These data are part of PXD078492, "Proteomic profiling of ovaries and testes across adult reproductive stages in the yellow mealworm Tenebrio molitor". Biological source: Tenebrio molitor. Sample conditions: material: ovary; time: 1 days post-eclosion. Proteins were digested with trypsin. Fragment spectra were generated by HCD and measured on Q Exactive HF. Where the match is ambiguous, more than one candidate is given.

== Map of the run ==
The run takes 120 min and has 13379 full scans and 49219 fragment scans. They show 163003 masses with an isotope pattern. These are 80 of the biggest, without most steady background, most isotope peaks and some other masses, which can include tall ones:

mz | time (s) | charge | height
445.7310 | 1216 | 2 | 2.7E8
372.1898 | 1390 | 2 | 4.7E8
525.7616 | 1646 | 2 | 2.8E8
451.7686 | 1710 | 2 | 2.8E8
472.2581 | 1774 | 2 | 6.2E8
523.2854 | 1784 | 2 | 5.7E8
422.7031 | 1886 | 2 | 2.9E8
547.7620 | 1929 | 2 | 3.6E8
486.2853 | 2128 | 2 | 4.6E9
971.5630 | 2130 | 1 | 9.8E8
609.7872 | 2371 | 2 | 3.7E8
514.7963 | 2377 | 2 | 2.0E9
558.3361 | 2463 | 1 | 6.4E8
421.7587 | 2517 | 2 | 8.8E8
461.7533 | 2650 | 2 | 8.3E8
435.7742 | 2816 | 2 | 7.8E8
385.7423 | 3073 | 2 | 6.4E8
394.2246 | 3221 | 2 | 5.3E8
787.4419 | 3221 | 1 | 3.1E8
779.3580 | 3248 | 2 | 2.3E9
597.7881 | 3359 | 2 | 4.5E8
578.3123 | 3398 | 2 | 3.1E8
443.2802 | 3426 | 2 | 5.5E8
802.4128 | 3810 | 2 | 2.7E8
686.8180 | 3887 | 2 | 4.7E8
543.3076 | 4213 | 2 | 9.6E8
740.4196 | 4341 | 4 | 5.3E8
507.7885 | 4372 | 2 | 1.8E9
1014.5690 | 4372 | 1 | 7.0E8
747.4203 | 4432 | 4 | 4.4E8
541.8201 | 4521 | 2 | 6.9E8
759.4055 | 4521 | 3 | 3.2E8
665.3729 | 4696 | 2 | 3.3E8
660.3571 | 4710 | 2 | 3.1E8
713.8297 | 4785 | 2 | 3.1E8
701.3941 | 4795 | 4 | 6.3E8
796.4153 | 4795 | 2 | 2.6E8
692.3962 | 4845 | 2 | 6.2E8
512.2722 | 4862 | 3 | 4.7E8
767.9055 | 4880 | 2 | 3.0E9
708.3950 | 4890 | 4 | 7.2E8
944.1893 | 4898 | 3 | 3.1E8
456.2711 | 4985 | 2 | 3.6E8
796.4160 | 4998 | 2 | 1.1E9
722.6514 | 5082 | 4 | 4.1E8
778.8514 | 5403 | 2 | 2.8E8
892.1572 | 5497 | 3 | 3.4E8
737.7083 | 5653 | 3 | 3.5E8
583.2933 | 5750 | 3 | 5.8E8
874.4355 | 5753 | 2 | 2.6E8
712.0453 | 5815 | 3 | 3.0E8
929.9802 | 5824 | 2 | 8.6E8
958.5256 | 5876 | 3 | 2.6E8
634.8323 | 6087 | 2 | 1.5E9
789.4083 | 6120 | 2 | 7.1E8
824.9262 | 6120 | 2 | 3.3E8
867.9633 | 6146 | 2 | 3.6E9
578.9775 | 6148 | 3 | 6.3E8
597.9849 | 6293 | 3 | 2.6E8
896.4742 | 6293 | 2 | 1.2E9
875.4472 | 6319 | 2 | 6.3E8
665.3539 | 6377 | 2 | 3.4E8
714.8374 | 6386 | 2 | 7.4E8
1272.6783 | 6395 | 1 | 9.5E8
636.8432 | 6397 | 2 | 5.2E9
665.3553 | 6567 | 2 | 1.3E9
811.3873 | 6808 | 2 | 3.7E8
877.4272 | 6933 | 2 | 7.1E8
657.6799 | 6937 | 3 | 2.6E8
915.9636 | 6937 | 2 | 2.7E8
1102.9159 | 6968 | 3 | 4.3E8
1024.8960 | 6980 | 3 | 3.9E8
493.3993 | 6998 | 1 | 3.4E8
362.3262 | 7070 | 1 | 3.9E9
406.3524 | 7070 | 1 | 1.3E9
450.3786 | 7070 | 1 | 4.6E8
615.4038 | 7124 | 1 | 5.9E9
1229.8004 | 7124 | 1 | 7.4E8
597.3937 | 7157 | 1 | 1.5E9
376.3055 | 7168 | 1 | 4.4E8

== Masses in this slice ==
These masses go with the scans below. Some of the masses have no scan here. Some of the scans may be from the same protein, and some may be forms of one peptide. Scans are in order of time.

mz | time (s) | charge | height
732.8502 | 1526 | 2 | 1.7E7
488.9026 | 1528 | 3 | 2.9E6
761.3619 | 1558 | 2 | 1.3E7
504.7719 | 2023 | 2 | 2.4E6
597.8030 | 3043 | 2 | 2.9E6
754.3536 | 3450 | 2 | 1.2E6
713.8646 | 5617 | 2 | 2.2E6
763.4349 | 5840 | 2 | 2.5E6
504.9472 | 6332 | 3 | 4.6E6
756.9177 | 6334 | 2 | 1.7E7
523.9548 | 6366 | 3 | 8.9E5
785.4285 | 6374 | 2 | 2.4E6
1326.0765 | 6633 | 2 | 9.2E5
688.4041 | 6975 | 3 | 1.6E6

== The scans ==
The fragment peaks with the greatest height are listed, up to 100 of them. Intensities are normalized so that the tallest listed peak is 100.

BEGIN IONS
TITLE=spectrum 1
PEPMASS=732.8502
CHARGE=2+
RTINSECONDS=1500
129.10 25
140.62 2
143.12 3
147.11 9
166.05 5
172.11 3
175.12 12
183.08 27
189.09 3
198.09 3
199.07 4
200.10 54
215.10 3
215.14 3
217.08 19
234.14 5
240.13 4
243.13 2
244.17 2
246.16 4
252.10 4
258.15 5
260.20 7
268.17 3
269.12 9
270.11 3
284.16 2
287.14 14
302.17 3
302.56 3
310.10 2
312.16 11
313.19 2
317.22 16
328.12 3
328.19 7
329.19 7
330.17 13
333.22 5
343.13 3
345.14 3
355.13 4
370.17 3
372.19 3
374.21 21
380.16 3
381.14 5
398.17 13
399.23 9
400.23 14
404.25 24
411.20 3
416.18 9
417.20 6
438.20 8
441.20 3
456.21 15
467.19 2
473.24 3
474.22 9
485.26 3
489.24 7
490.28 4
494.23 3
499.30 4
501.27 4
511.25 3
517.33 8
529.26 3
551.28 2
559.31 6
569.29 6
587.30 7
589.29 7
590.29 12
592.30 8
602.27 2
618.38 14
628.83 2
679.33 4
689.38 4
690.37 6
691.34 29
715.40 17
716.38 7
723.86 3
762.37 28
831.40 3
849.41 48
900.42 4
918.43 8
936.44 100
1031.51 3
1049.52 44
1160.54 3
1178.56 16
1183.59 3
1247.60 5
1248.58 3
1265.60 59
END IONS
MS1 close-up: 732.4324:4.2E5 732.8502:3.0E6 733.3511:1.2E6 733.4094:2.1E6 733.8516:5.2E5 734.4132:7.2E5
Ranked matches:
1. AQSELSSATTDQAR: near certain, 99%
Annotated peaks: a2 = 172.11; y1 = 175.12; b2-17 = 183.08; internal SE-28 = 189.09; internal SE-18 = 199.07; b2 = 200.10; internal EL-28 = 215.14; internal SE = 217.08; internal EL = 243.13; y2 = 246.16; b3-18 = 269.12; b3-17 = 270.11; b3 = 287.14; internal SEL-18 = 312.16; internal SEL = 330.17; internal QSE = 345.14; y3 = 374.21; b4-18 = 398.17; b4 = 416.18; internal SELS = 417.20; y4 = 489.24; a5 = 501.27; b5-18 = 511.25; b5 = 529.26; y5 = 590.29; y6 = 691.34; y7 = 762.37; y8-18 = 831.40; y8 = 849.41; y9-18 = 918.43; y9 = 936.44; y10-18 = 1031.51; y10 = 1049.52; y11 = 1178.56; y12-18 = 1247.60; y12-17 = 1248.58; y12 = 1265.60

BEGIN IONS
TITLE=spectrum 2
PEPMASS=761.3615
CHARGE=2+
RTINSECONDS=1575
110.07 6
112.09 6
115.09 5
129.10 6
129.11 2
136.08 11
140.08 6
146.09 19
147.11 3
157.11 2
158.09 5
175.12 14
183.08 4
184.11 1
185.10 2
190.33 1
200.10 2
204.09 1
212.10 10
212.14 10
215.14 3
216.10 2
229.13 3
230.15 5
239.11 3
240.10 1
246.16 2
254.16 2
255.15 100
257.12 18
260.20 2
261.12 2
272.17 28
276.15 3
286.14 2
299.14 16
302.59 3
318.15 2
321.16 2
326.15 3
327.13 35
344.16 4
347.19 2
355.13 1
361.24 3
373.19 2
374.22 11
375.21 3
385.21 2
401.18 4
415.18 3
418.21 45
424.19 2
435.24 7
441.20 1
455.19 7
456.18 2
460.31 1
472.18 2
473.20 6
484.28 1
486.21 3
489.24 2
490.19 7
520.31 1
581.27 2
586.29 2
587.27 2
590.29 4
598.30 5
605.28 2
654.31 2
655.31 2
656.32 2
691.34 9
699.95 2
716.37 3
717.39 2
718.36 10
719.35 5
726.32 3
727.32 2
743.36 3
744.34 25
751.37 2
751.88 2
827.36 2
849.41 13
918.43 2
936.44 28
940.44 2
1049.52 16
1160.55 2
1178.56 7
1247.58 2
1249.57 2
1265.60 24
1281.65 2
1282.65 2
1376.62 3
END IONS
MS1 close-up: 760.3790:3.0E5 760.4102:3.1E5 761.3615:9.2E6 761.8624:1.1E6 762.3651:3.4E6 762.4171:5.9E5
Against scan 1, this peptide measures about 57.02 Da heavier. Recurring here: scan 1's y4, y5, y6, y8, y9, y10, y11 and y12. Moved by the same mass: scan 1's b2 to 257.12, b3 to 344.16, b4 to 473.20, b5 to 586.29.
Ranked matches:
1. [Carbamidomethyl]-AQSELSSATTDQAR: likely, 70%
Annotated peaks: imm. R-17 = 112.09; imm. R = 129.11; y1-18 = 157.11; y1-17 = 158.09; y1 = 175.12; a2 = 229.13; b2-18 = 239.11; b2-17 = 240.10; y2 = 246.16; b2 = 257.12; b3-18 = 326.15; b3-17 = 327.13; b3 = 344.16; y3 = 374.22; b4-18 = 455.19; b4 = 473.20; y4 = 489.24; y11-17(2+) = 581.27; b5 = 586.29; y5 = 590.29; b6-18 = 655.31; y6 = 691.34; y8 = 849.41; y9-18 = 918.43; y9 = 936.44; y10 = 1049.52; y11-18 = 1160.55; y11 = 1178.56; y12-18 = 1247.58; y12 = 1265.60; y13-17 = 1376.62

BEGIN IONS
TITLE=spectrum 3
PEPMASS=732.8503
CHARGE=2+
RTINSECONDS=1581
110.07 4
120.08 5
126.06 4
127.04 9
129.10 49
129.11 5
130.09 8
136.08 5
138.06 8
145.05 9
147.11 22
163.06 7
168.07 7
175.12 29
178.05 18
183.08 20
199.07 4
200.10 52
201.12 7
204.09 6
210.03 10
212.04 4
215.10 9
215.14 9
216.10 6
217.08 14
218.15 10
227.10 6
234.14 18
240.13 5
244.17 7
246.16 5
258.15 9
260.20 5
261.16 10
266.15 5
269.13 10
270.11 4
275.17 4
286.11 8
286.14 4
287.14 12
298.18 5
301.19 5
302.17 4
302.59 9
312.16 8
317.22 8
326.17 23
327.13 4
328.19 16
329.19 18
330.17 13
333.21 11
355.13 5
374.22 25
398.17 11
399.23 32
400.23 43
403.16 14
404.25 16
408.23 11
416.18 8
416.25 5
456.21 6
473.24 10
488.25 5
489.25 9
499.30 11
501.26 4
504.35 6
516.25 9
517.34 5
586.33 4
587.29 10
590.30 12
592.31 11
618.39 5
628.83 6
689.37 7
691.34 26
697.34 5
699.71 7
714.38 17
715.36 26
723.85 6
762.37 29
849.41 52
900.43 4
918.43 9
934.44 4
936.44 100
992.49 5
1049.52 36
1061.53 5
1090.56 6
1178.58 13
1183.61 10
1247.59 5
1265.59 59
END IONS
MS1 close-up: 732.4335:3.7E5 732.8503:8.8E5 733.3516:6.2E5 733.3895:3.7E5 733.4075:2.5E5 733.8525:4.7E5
Same precursor as scan 1. Recurring here: that scan's y5, y6, y7, y8, y9, y10, y11 and y12.
Ranked matches:
1. AQSELSSATTDQAR: near certain, 99%
Annotated peaks: imm. R = 129.11; y1 = 175.12; b2-17 = 183.08; internal SE-18 = 199.07; b2 = 200.10; internal LS = 201.12; internal QS = 216.10; internal SE = 217.08; y2 = 246.16; b3-18 = 269.13; b3-17 = 270.11; b3 = 287.14; internal SEL-18 = 312.16; internal SEL = 330.17; y3 = 374.22; b4-18 = 398.17; b4 = 416.18; y4 = 489.25; y10-18(2+) = 516.25; y5 = 590.30; y6 = 691.34; y13(2+) = 697.34; p-18(2+) = 723.85; y7 = 762.37; y8 = 849.41; y9-18 = 918.43; y9 = 936.44; y10 = 1049.52; y11 = 1178.58; y12-18 = 1247.59; y12 = 1265.59

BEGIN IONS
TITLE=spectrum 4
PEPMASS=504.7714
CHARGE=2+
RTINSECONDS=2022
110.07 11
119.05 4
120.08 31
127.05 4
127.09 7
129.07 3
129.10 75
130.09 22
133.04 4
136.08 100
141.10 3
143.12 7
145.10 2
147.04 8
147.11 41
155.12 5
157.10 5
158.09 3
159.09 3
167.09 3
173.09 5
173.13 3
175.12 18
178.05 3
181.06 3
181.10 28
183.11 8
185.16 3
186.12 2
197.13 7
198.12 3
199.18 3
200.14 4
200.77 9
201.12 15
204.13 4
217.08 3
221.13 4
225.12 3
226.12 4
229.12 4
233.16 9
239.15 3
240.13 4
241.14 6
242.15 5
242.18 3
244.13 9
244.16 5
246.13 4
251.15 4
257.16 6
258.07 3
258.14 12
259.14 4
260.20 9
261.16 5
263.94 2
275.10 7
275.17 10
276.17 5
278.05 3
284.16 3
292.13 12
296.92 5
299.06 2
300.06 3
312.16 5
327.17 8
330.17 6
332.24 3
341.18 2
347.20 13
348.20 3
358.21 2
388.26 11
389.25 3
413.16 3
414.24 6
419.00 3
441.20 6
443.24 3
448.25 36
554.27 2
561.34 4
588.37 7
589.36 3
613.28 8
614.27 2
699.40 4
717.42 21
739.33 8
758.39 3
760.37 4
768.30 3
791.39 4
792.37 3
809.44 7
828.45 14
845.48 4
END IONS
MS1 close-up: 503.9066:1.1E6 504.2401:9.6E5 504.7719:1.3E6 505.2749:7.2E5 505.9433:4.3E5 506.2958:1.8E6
Ranked matches:
1. YQESILQK: near certain, 99%
Annotated peaks: y1-18 = 129.10; y1-17 = 130.09; imm. Y = 136.08; y1 = 147.11; y2-18 = 257.16; y2-17 = 258.14; b2-17 = 275.10; y2 = 275.17; b2 = 292.13; internal ESI-18 = 312.16; internal ESI = 330.17; y3 = 388.26; y7-18(2+) = 414.24; y5 = 588.37; y6-18 = 699.40; y6 = 717.42; y7-17 = 828.45; y7 = 845.48

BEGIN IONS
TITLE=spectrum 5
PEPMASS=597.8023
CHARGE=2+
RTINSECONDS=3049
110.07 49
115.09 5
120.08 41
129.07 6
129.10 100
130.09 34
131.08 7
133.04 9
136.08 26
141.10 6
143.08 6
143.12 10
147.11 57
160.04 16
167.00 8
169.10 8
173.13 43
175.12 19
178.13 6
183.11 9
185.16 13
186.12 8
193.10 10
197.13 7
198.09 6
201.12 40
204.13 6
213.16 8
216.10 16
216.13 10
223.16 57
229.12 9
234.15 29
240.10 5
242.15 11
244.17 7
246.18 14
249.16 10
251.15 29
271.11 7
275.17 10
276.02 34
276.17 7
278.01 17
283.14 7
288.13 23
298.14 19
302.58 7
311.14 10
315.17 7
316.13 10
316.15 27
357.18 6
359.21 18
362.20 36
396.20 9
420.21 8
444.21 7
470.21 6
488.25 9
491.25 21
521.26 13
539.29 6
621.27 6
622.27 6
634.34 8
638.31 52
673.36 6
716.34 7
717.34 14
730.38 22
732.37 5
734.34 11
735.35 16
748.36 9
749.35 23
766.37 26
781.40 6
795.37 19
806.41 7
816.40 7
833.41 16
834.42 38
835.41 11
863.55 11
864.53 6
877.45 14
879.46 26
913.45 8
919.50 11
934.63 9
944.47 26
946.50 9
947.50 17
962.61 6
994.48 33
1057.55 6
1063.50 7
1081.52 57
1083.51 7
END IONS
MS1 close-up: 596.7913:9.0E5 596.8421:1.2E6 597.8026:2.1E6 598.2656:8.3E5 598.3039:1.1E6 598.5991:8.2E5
Ranked matches:
1. ISDLQFESGAK: near certain, 99%
Annotated peaks: imm. F = 120.08; y1-18 = 129.10; y1-17 = 130.09; y1 = 147.11; a2 = 173.13; b2-18 = 183.11; internal SGA-18 = 198.09; b2 = 201.12; internal SGA = 216.10; y3 = 275.17; b3-18 = 298.14; b3 = 316.15; internal DLQ = 357.18; y4 = 362.20; internal SDLQ = 444.21; y5 = 491.25; y6 = 638.31; y7-18 = 748.36; y7-17 = 749.35; y7 = 766.37; y8 = 879.46; y9 = 994.48; y10-18 = 1063.50; y10 = 1081.52

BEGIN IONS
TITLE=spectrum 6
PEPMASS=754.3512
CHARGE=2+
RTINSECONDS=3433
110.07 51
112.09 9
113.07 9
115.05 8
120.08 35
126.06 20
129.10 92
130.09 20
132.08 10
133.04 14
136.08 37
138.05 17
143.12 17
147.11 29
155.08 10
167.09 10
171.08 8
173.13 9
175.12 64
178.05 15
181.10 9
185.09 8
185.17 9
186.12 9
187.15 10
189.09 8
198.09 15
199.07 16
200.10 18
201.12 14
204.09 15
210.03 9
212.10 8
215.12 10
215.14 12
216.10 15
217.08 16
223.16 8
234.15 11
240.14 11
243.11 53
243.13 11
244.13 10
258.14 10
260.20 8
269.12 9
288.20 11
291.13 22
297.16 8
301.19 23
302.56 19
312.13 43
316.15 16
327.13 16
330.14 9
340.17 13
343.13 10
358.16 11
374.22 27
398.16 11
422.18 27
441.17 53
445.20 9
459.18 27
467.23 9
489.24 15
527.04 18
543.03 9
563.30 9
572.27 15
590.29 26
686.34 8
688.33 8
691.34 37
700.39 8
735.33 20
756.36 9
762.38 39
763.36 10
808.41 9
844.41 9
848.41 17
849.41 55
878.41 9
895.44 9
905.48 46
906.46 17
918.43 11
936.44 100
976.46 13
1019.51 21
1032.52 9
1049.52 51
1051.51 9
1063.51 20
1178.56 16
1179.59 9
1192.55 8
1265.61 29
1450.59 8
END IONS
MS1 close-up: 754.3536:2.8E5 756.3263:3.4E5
Against scan 3, this peptide measures about 43.00 Da heavier. Shared peaks include that scan's y5, y6, y7, y8, y9, y10, y11 and y12. Shifted by that mass: that scan's b2 to 243.11, b3 to 330.14, b4 to 459.18.
Ranked matches:
1. [Carbamyl]-AQSELSSATTDQAR: very likely, 90%
Annotated peaks: imm. R-17 = 112.09; b1 = 115.05; y1 = 175.12; a2 = 215.12; b2 = 243.11; b3-18 = 312.13; b3 = 330.14; y3 = 374.22; b4-18 = 441.17; b4 = 459.18; y4 = 489.24; b5 = 572.27; y5 = 590.29; y13-18(2+) = 688.33; y6 = 691.34; y7 = 762.38; y8 = 849.41; b9 = 918.43; y9 = 936.44; y10 = 1049.52; y11 = 1178.56; y12 = 1265.61

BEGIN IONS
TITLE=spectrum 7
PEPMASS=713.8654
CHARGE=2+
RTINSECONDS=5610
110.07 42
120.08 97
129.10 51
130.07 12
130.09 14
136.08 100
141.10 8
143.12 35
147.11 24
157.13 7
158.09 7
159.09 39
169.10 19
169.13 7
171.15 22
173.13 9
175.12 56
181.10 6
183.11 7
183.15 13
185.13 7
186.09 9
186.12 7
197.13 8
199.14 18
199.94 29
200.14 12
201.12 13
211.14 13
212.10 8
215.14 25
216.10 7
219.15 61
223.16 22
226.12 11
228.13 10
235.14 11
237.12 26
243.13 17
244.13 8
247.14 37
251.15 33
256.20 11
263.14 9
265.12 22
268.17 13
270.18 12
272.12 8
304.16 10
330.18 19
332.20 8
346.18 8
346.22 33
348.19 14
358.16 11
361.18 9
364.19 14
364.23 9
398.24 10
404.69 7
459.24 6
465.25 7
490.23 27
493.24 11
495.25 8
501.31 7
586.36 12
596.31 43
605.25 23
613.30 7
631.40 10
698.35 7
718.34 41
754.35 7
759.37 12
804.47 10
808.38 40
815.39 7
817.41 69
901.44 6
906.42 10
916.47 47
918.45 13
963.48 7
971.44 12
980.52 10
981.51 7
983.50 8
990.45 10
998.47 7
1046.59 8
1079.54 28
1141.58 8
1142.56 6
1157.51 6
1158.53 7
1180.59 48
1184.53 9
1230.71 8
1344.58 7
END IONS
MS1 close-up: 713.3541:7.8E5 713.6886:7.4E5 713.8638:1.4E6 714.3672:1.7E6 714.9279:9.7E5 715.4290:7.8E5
Ranked matches:
1. FVTYVVLDEADR: near certain, 99%
Annotated peaks: imm. F = 120.08; imm. Y = 136.08; y1-17 = 158.09; y1 = 175.12; a2 = 219.15; b2 = 247.14; b3-18 = 330.18; internal VTY-18 = 346.18; b3 = 348.19; internal LDE = 358.16; y3 = 361.18; internal VTY = 364.19; y4 = 490.23; b4-18 = 493.24; y5 = 605.25; y6 = 718.34; b7-18 = 804.47; y7 = 817.41; y8 = 916.47; y9 = 1079.54; y10 = 1180.59

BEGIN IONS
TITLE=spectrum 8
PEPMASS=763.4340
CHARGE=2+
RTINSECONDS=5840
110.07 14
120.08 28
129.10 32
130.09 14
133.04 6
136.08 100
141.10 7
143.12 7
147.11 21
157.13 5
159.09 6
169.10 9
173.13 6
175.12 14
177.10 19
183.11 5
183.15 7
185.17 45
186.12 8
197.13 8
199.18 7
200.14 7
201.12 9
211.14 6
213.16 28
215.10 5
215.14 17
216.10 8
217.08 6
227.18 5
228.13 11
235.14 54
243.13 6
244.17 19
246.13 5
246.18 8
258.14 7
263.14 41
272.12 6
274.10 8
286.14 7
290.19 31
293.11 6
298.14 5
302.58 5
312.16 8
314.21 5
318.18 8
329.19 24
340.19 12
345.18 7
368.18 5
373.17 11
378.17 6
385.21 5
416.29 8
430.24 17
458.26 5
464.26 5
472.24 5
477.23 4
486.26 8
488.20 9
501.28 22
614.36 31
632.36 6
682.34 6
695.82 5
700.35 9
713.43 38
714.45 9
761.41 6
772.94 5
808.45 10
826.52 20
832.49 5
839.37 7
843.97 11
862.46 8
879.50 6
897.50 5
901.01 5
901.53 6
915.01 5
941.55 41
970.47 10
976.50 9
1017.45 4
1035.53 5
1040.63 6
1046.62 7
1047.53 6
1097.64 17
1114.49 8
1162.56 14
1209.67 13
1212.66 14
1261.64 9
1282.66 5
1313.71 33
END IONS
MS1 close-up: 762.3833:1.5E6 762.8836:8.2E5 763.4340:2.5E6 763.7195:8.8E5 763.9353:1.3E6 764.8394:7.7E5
Ranked matches:
1. IVTDGVDIVIATPGR: near certain, 99%
Annotated peaks: y1 = 175.12; a2 = 185.17; b2 = 213.16; internal DGV = 272.12; b3 = 314.21; y3 = 329.19; internal VTDG = 373.17; internal GVDI = 385.21; y4 = 430.24; a5 = 458.26; b5 = 486.26; y5 = 501.28; y6 = 614.36; b7-18 = 682.34; b7 = 700.35; y7 = 713.43; y8 = 826.52; y9 = 941.55; y11 = 1097.64; y12 = 1212.66; y13 = 1313.71

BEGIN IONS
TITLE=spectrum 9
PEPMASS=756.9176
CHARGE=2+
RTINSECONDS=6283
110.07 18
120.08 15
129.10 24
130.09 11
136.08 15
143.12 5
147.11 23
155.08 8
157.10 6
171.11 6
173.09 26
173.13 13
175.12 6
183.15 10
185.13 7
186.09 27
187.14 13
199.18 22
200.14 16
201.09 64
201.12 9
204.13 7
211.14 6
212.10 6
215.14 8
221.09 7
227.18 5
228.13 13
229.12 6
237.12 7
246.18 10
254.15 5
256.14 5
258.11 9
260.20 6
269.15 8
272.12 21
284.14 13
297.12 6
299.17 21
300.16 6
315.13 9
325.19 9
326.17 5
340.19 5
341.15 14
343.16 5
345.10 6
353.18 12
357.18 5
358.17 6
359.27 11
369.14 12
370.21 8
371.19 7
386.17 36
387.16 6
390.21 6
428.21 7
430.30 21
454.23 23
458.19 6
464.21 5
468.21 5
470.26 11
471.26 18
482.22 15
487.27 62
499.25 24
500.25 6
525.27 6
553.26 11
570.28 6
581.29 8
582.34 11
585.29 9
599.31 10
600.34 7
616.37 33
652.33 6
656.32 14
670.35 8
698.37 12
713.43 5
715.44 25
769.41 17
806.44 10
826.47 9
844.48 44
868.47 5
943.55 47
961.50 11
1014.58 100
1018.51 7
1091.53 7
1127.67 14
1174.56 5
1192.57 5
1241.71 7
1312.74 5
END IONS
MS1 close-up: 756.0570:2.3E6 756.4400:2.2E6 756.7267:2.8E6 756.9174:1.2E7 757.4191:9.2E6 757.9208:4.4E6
Ranked matches:
1. AEANIAVEVGEALVK: near certain, 99%
Annotated peaks: y1-18 = 129.10; y1-17 = 130.09; internal AV-28 = 143.12; y1 = 147.11; internal VG = 157.10; internal AV = 171.11; a2 = 173.09; internal IA = 185.13; internal AN = 186.09; internal NI-28 = 200.14; b2 = 201.09; internal NI = 228.13; internal VE = 229.12; y2 = 246.18; internal GEA = 258.11; b3 = 272.12; internal EAN-18 = 297.12; internal ANI = 299.17; internal AVE = 300.16; internal EAN = 315.13; internal VGEA = 357.18; a4 = 358.17; y3 = 359.27; b4-17 = 369.14; internal ANIA = 370.21; internal GEAL = 371.19; b4 = 386.17; internal EANI = 428.21; y4 = 430.30; a5 = 471.26; b5-17 = 482.22; b5 = 499.25; b6-17 = 553.26; b6 = 570.28; y6 = 616.37; b7-17 = 652.33; y7 = 715.44; y8-18 = 826.47; y8 = 844.48; y9 = 943.55; y10 = 1014.58; y11 = 1127.67; y12 = 1241.71; y13 = 1312.74

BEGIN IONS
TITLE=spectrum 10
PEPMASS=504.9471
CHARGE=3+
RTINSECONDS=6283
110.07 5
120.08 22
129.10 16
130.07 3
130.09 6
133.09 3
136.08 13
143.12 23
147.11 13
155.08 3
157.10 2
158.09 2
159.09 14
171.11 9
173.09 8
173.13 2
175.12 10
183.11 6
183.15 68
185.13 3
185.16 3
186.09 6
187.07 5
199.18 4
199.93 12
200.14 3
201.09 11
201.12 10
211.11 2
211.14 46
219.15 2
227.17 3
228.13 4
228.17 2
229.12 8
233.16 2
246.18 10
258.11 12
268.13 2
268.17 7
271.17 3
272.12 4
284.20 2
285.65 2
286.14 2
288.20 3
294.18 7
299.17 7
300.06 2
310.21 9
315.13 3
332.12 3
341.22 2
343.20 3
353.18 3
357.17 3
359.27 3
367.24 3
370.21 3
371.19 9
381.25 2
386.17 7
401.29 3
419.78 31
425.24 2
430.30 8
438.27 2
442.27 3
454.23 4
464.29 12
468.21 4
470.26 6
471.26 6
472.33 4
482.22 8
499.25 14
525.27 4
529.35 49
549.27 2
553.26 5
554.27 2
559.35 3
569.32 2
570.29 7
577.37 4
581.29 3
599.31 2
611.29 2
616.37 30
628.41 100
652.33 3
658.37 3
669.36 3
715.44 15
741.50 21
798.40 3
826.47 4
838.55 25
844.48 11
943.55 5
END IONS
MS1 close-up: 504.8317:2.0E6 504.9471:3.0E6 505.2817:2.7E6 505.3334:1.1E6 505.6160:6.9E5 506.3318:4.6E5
Same neutral mass as scan 9, at another charge and at about the same time. The peaks in common include scan 9's y1, y2, y3, y4, y6, y7, y8 and y9.
Ranked matches:
1. AEANIAVEVGEALVK: near certain, 99%
Annotated peaks: y1-18 = 129.10; y1-17 = 130.09; y1 = 147.11; a2 = 173.09; b2 = 201.09; y2-18 = 228.17; y2 = 246.18; internal GEA = 258.11; internal EVG-18 = 268.13; b3 = 272.12; internal IAV = 284.20; internal EVG = 286.14; internal ANI = 299.17; internal EAN = 315.13; y3 = 359.27; internal ANIA = 370.21; internal GEAL = 371.19; b4 = 386.17; y4 = 430.30; a5 = 471.26; b5-17 = 482.22; b5 = 499.25; b6-17 = 553.26; y5 = 559.35; b6 = 570.29; y6 = 616.37; b7-17 = 652.33; b7 = 669.36; y7 = 715.44; b8 = 798.40; y8-18 = 826.47; y8 = 844.48; y9 = 943.55
Likely interfering peptide: GLPIVGAILR (2+), giving b2 = 171.11; y1 = 175.12; b3 = 268.17; y2 = 288.20; b4 = 381.25; y3 = 401.29; y5 = 529.35; y6 = 628.41; y7 = 741.50; y8 = 838.55

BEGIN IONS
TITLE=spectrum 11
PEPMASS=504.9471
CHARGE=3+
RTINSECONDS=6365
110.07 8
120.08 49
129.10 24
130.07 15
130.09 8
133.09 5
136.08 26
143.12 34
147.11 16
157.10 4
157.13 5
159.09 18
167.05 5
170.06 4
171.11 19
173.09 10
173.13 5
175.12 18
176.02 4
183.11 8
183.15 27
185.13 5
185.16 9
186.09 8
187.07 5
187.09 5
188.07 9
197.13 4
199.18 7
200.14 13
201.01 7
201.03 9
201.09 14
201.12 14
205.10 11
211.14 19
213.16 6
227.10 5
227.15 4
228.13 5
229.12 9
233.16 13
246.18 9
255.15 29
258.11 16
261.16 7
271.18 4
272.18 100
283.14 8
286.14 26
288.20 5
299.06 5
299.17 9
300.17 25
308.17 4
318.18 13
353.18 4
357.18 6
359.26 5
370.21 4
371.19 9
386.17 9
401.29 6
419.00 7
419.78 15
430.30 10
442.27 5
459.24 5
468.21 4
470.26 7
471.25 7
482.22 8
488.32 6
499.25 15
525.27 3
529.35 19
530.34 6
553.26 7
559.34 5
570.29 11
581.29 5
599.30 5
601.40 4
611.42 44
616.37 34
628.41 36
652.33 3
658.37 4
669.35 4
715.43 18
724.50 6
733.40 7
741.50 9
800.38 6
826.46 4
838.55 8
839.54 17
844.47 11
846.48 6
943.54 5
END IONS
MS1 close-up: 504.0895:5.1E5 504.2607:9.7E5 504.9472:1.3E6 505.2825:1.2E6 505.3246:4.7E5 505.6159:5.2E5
The same precursor as scan 10. Shared peaks include scan 10's y2, y3, y4, y5, y6, y7, y8 and y9.
Ranked matches:
1. AEANIAVEVGEALVK: near certain, 99%
Annotated peaks: y1-18 = 129.10; y1-17 = 130.09; y1 = 147.11; a2 = 173.09; b2 = 201.09; y2 = 246.18; y6-17(2+) = 300.17; y3 = 359.26; b4 = 386.17; y4 = 430.30; a5 = 471.25; b5-17 = 482.22; b5 = 499.25; b6-17 = 553.26; y5 = 559.34; b6 = 570.29; y6 = 616.37; b7-17 = 652.33; b7 = 669.35; y7 = 715.43; y8-18 = 826.46; y8 = 844.47; y9 = 943.54

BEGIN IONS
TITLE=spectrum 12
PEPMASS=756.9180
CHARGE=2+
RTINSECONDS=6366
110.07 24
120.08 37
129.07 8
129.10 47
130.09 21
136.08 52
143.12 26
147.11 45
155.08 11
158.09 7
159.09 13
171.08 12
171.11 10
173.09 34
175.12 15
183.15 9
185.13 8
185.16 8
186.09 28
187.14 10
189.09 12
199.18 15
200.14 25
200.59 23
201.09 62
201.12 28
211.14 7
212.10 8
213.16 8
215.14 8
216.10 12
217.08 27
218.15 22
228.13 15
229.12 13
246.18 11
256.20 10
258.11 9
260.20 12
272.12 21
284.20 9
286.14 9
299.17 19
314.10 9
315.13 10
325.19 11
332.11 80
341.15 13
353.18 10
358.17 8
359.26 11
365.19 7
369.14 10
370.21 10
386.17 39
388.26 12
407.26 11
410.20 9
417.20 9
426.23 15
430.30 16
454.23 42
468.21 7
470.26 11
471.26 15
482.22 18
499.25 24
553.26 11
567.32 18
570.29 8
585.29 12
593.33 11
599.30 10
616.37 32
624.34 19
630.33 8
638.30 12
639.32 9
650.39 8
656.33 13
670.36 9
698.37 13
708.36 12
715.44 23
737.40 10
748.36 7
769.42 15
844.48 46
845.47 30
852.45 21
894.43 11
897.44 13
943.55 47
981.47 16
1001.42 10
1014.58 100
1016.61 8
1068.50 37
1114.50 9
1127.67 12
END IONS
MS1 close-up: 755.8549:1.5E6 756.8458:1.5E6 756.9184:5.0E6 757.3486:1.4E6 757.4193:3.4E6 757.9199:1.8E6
Same precursor as scan 9. Recurring here: scan 9's y3, y4, y6, y7, y8, y9, y10 and y11.
Ranked matches:
1. AEANIAVEVGEALVK: near certain, 99%
Annotated peaks: y1-18 = 129.10; y1-17 = 130.09; y1 = 147.11; a2 = 173.09; b2 = 201.09; y2 = 246.18; internal GEA = 258.11; b3 = 272.12; internal IAV = 284.20; internal EVG = 286.14; internal ANI = 299.17; internal EAN = 315.13; a4 = 358.17; y3 = 359.26; b4-17 = 369.14; internal ANIA = 370.21; b4 = 386.17; y4 = 430.30; a5 = 471.26; b5-17 = 482.22; b5 = 499.25; b6-17 = 553.26; b6 = 570.29; y6 = 616.37; y7 = 715.44; y8 = 844.48; y9 = 943.55; y10 = 1014.58; y11 = 1127.67

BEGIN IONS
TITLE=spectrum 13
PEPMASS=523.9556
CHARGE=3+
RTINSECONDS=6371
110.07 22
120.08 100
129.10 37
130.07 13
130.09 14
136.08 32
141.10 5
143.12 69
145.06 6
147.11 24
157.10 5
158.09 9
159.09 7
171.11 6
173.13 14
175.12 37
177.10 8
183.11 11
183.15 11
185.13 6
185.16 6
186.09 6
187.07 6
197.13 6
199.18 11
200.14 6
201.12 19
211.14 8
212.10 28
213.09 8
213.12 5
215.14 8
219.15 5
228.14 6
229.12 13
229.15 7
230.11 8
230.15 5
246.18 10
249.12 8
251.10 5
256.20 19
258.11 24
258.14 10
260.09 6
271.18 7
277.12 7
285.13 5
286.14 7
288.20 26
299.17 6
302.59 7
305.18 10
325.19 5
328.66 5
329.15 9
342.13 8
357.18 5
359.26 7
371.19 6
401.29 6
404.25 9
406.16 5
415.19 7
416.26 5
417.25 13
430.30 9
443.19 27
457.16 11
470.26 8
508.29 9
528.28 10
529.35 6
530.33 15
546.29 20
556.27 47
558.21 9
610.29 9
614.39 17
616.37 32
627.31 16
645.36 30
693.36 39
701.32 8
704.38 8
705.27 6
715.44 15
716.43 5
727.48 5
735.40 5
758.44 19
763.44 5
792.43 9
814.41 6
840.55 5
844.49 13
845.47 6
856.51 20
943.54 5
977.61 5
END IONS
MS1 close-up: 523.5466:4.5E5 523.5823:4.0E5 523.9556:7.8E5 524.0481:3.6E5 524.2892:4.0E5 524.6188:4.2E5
Relative to scan 12, this peptide measures about 57.02 Da heavier. Shared peaks include scan 12's y1, y2, y3, y4, y6, y7 and y9. Shifted by that mass: that scan's b2 to 258.11, b3 to 329.15, b4 to 443.19, b5 to 556.27, b6 to 627.31.
Ranked matches:
1. [Carbamidomethyl]-AEANIAVEVGEALVK: likely, 70%
Annotated peaks: y1-18 = 129.10; y1-17 = 130.09; y1 = 147.11; y2-17 = 229.15; a2 = 230.11; y2 = 246.18; b2 = 258.11; internal EVG = 286.14; internal ANI = 299.17; b3 = 329.15; internal VGEA = 357.18; y3 = 359.26; internal GEAL = 371.19; a4 = 415.19; y4 = 430.30; b4 = 443.19; a5 = 528.28; b5 = 556.27; b6-17 = 610.29; y6 = 616.37; b6 = 627.31; y7 = 715.44; y9 = 943.54

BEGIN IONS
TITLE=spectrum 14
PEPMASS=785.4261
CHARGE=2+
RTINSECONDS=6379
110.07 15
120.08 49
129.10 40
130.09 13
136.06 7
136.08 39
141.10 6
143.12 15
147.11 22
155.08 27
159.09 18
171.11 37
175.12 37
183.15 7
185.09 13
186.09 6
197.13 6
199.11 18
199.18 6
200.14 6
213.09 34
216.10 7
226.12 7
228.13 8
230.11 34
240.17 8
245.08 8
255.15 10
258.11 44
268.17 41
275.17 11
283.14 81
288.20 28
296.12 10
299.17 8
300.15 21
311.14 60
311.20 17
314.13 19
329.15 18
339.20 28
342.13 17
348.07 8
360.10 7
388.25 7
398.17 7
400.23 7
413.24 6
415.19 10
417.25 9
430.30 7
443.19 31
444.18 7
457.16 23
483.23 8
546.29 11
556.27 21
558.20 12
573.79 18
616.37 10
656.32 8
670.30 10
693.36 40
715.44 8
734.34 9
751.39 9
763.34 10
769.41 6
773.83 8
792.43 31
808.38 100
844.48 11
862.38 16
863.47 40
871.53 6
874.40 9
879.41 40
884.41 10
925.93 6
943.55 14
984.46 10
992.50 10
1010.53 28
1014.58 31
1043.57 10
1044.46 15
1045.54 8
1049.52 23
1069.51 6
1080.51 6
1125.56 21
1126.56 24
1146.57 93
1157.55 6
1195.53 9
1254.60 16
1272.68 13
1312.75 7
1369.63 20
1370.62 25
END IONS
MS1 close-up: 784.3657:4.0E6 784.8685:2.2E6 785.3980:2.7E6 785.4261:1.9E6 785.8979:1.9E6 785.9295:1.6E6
Against scan 12, the neutral mass is about 57.02 Da heavier. Shared peaks include that scan's y1, y4, y6, y7, y8, y9 and y10. Shifted by that mass: that scan's b2 to 258.11, b3 to 329.15, b4 to 443.19, b5 to 556.27.
Ranked matches:
1. [Carbamidomethyl]-AEANIAVEVGEALVK: likely, 70%
Annotated peaks: y1-18 = 129.10; y1-17 = 130.09; y1 = 147.11; a2 = 230.11; b2 = 258.11; b3-18 = 311.14; b3 = 329.15; y4 = 430.30; b4 = 443.19; b5 = 556.27; y6 = 616.37; y7 = 715.44; y8 = 844.48; y9 = 943.55; y10 = 1014.58; y13 = 1312.75

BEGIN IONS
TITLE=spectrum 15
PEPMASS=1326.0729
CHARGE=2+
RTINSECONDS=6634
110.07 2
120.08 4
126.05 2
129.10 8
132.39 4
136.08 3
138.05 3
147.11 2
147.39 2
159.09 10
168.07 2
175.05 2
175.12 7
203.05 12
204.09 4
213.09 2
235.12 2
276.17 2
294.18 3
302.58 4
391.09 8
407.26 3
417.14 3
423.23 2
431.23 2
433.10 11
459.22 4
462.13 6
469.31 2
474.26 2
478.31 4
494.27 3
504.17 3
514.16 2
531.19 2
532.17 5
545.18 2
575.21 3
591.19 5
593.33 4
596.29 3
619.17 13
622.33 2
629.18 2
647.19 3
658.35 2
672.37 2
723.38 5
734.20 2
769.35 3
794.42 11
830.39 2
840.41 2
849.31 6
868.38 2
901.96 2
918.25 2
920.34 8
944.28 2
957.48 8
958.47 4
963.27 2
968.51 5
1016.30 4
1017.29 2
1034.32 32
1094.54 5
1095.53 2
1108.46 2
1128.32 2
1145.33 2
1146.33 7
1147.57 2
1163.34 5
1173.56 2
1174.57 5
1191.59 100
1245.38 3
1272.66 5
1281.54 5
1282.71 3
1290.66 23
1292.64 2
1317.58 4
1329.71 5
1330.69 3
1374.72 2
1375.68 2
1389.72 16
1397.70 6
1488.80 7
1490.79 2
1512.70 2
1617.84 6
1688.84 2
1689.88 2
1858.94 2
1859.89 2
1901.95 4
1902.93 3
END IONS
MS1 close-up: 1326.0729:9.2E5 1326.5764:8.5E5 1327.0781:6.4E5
Ranked matches:
1. [Acetyl]-C[Carbamidomethyl]DDWDDNAEVVVPHYATQAFTR: near certain, 99%
Annotated peaks: imm. H = 110.07; imm. F = 120.08; imm. Y = 136.08; imm. W = 159.09; a1 = 175.05; y1 = 175.12; b1 = 203.05; internal PH = 235.12; y2 = 276.17; internal DDW = 417.14; y3 = 423.23; b3 = 433.10; y4 = 494.27; internal WDDN = 531.19; internal DDWD = 532.17; a4 = 591.19; b4 = 619.17; y5 = 622.33; y6 = 723.38; b5 = 734.20; y7 = 794.42; y16(2+) = 901.96; y8 = 957.48; b7 = 963.27; b8-18 = 1016.30; b8-17 = 1017.29; b8 = 1034.32; y9 = 1094.54; b9-18 = 1145.33; b9-17 = 1146.33; b9 = 1163.34; y10-18 = 1173.56; y10-17 = 1174.57; y10 = 1191.59; b10-17 = 1245.38; y11-18 = 1272.66; y11 = 1290.66; p-17(2+) = 1317.58; y12 = 1389.72; y13 = 1488.80; y14 = 1617.84

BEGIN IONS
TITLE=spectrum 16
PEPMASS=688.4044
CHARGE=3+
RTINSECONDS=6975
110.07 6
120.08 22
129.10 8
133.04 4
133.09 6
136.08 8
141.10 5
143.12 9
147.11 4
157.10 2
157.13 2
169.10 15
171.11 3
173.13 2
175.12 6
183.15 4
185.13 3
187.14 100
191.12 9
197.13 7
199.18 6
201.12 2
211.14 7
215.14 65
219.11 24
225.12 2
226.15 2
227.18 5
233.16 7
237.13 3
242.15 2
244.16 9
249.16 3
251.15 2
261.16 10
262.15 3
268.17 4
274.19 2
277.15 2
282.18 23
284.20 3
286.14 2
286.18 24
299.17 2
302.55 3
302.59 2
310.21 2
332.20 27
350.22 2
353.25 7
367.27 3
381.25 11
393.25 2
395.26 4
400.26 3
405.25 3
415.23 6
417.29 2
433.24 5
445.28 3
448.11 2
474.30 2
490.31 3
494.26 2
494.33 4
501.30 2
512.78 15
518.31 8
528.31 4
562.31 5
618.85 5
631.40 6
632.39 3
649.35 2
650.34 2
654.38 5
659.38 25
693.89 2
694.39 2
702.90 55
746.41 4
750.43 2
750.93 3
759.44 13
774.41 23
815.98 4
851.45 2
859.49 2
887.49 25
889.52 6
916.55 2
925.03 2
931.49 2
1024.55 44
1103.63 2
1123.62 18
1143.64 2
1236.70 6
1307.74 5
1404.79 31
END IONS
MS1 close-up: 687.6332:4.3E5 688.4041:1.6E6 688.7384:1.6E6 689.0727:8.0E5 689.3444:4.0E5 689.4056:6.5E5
Ranked matches:
1. TLAFLLPALVHIDGQLVSR: near certain, 99%
Annotated peaks: imm. H = 110.07; imm. F = 120.08; internal PA-28 = 141.10; internal LA-28 = 157.13; internal PA = 169.10; y1 = 175.12; internal LP-28 = 183.15; internal LA = 185.13; a2 = 187.14; internal AF-28 = 191.12; b2-18 = 197.13; internal LL-28 = 199.18; internal LP = 211.14; b2 = 215.14; internal AF = 219.11; internal LL = 227.18; internal FL-28 = 233.16; internal VH = 237.13; internal QL = 242.15; internal HI = 251.15; internal FL = 261.16; y2 = 262.15; b3-18 = 268.17; internal LPA = 282.18; internal ALV = 284.20; internal IDG = 286.14; b3 = 286.18; internal GQL = 299.17; internal LAF = 332.20; internal LVH = 350.22; internal PALV = 381.25; internal LLPA = 395.26; a4 = 405.25; b4-18 = 415.23; b4 = 433.24; y4 = 474.30; y9(2+) = 512.78; internal PALVH = 518.31; b5-18 = 528.31; y10(2+) = 562.31; y11(2+) = 618.85; internal PALVHI = 631.40; y12(2+) = 654.38; y6 = 659.38; y13-18(2+) = 693.89; y13-17(2+) = 694.39; y13(2+) = 702.90; y14-18(2+) = 750.43; y14-17(2+) = 750.93; y14(2+) = 759.44; y7 = 774.41; y15(2+) = 815.98; y8 = 887.49; y16(2+) = 889.52; y17(2+) = 925.03; y9 = 1024.55; y10 = 1123.62; y11 = 1236.70; y12 = 1307.74; y13 = 1404.79

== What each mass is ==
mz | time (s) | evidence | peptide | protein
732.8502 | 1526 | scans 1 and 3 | AQSELSSATTDQAR | Ubiquitin-protein ligase E3C (A0A8J6L867)
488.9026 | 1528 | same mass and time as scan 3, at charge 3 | AQSELSSATTDQAR | Ubiquitin-protein ligase E3C (A0A8J6L867)
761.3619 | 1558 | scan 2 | [Carbamidomethyl]-AQSELSSATTDQAR (uncertain) | Ubiquitin-protein ligase E3C (A0A8J6L867), if the peptide is right
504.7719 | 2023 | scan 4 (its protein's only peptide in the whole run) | YQESILQK | Charged multivesicular body protein 6 (A0A8J6L682) (rests on one peptide)
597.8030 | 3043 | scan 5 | ISDLQFESGAK | RNA helicase (A0A8J6H8I4)
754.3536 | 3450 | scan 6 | [Carbamyl]-AQSELSSATTDQAR | Ubiquitin-protein ligase E3C (A0A8J6L867)
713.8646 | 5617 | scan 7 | FVTYVVLDEADR | RNA helicase (A0A8J6H8I4)
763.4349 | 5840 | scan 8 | IVTDGVDIVIATPGR | RNA helicase (A0A8J6H8I4)
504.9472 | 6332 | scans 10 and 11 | AEANIAVEVGEALVK | Ubiquitin-protein ligase E3C (A0A8J6L867)
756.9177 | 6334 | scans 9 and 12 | AEANIAVEVGEALVK | Ubiquitin-protein ligase E3C (A0A8J6L867)
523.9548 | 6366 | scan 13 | [Carbamidomethyl]-AEANIAVEVGEALVK (uncertain) | Ubiquitin-protein ligase E3C (A0A8J6L867), if the peptide is right
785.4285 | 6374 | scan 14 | [Carbamidomethyl]-AEANIAVEVGEALVK (uncertain) | Ubiquitin-protein ligase E3C (A0A8J6L867), if the peptide is right
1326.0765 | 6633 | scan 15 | [Acetyl]-C[Carbamidomethyl]DDWDDNAEVVVPHYATQAFTR | RNA helicase (A0A8J6H8I4)
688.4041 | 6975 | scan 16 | TLAFLLPALVHIDGQLVSR | RNA helicase (A0A8J6H8I4)

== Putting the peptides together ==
- Scans 1, 3, 6, 9, 10, 11 and 12: 2 peptides of Ubiquitin-protein ligase E3C (GEV33_012392, A0A8J6L867). These scans cover residues 1427-1455 of its 2647 residues. Scans 2, 13 and 14 may belong here too.
- Scans 5, 7, 8, 15 and 16: 5 peptides of RNA helicase (GEV33_013566, A0A8J6H8I4). These scans cover residues 2-23, 91-101, 298-316, 366-380 and 394-405 of its 487 residues.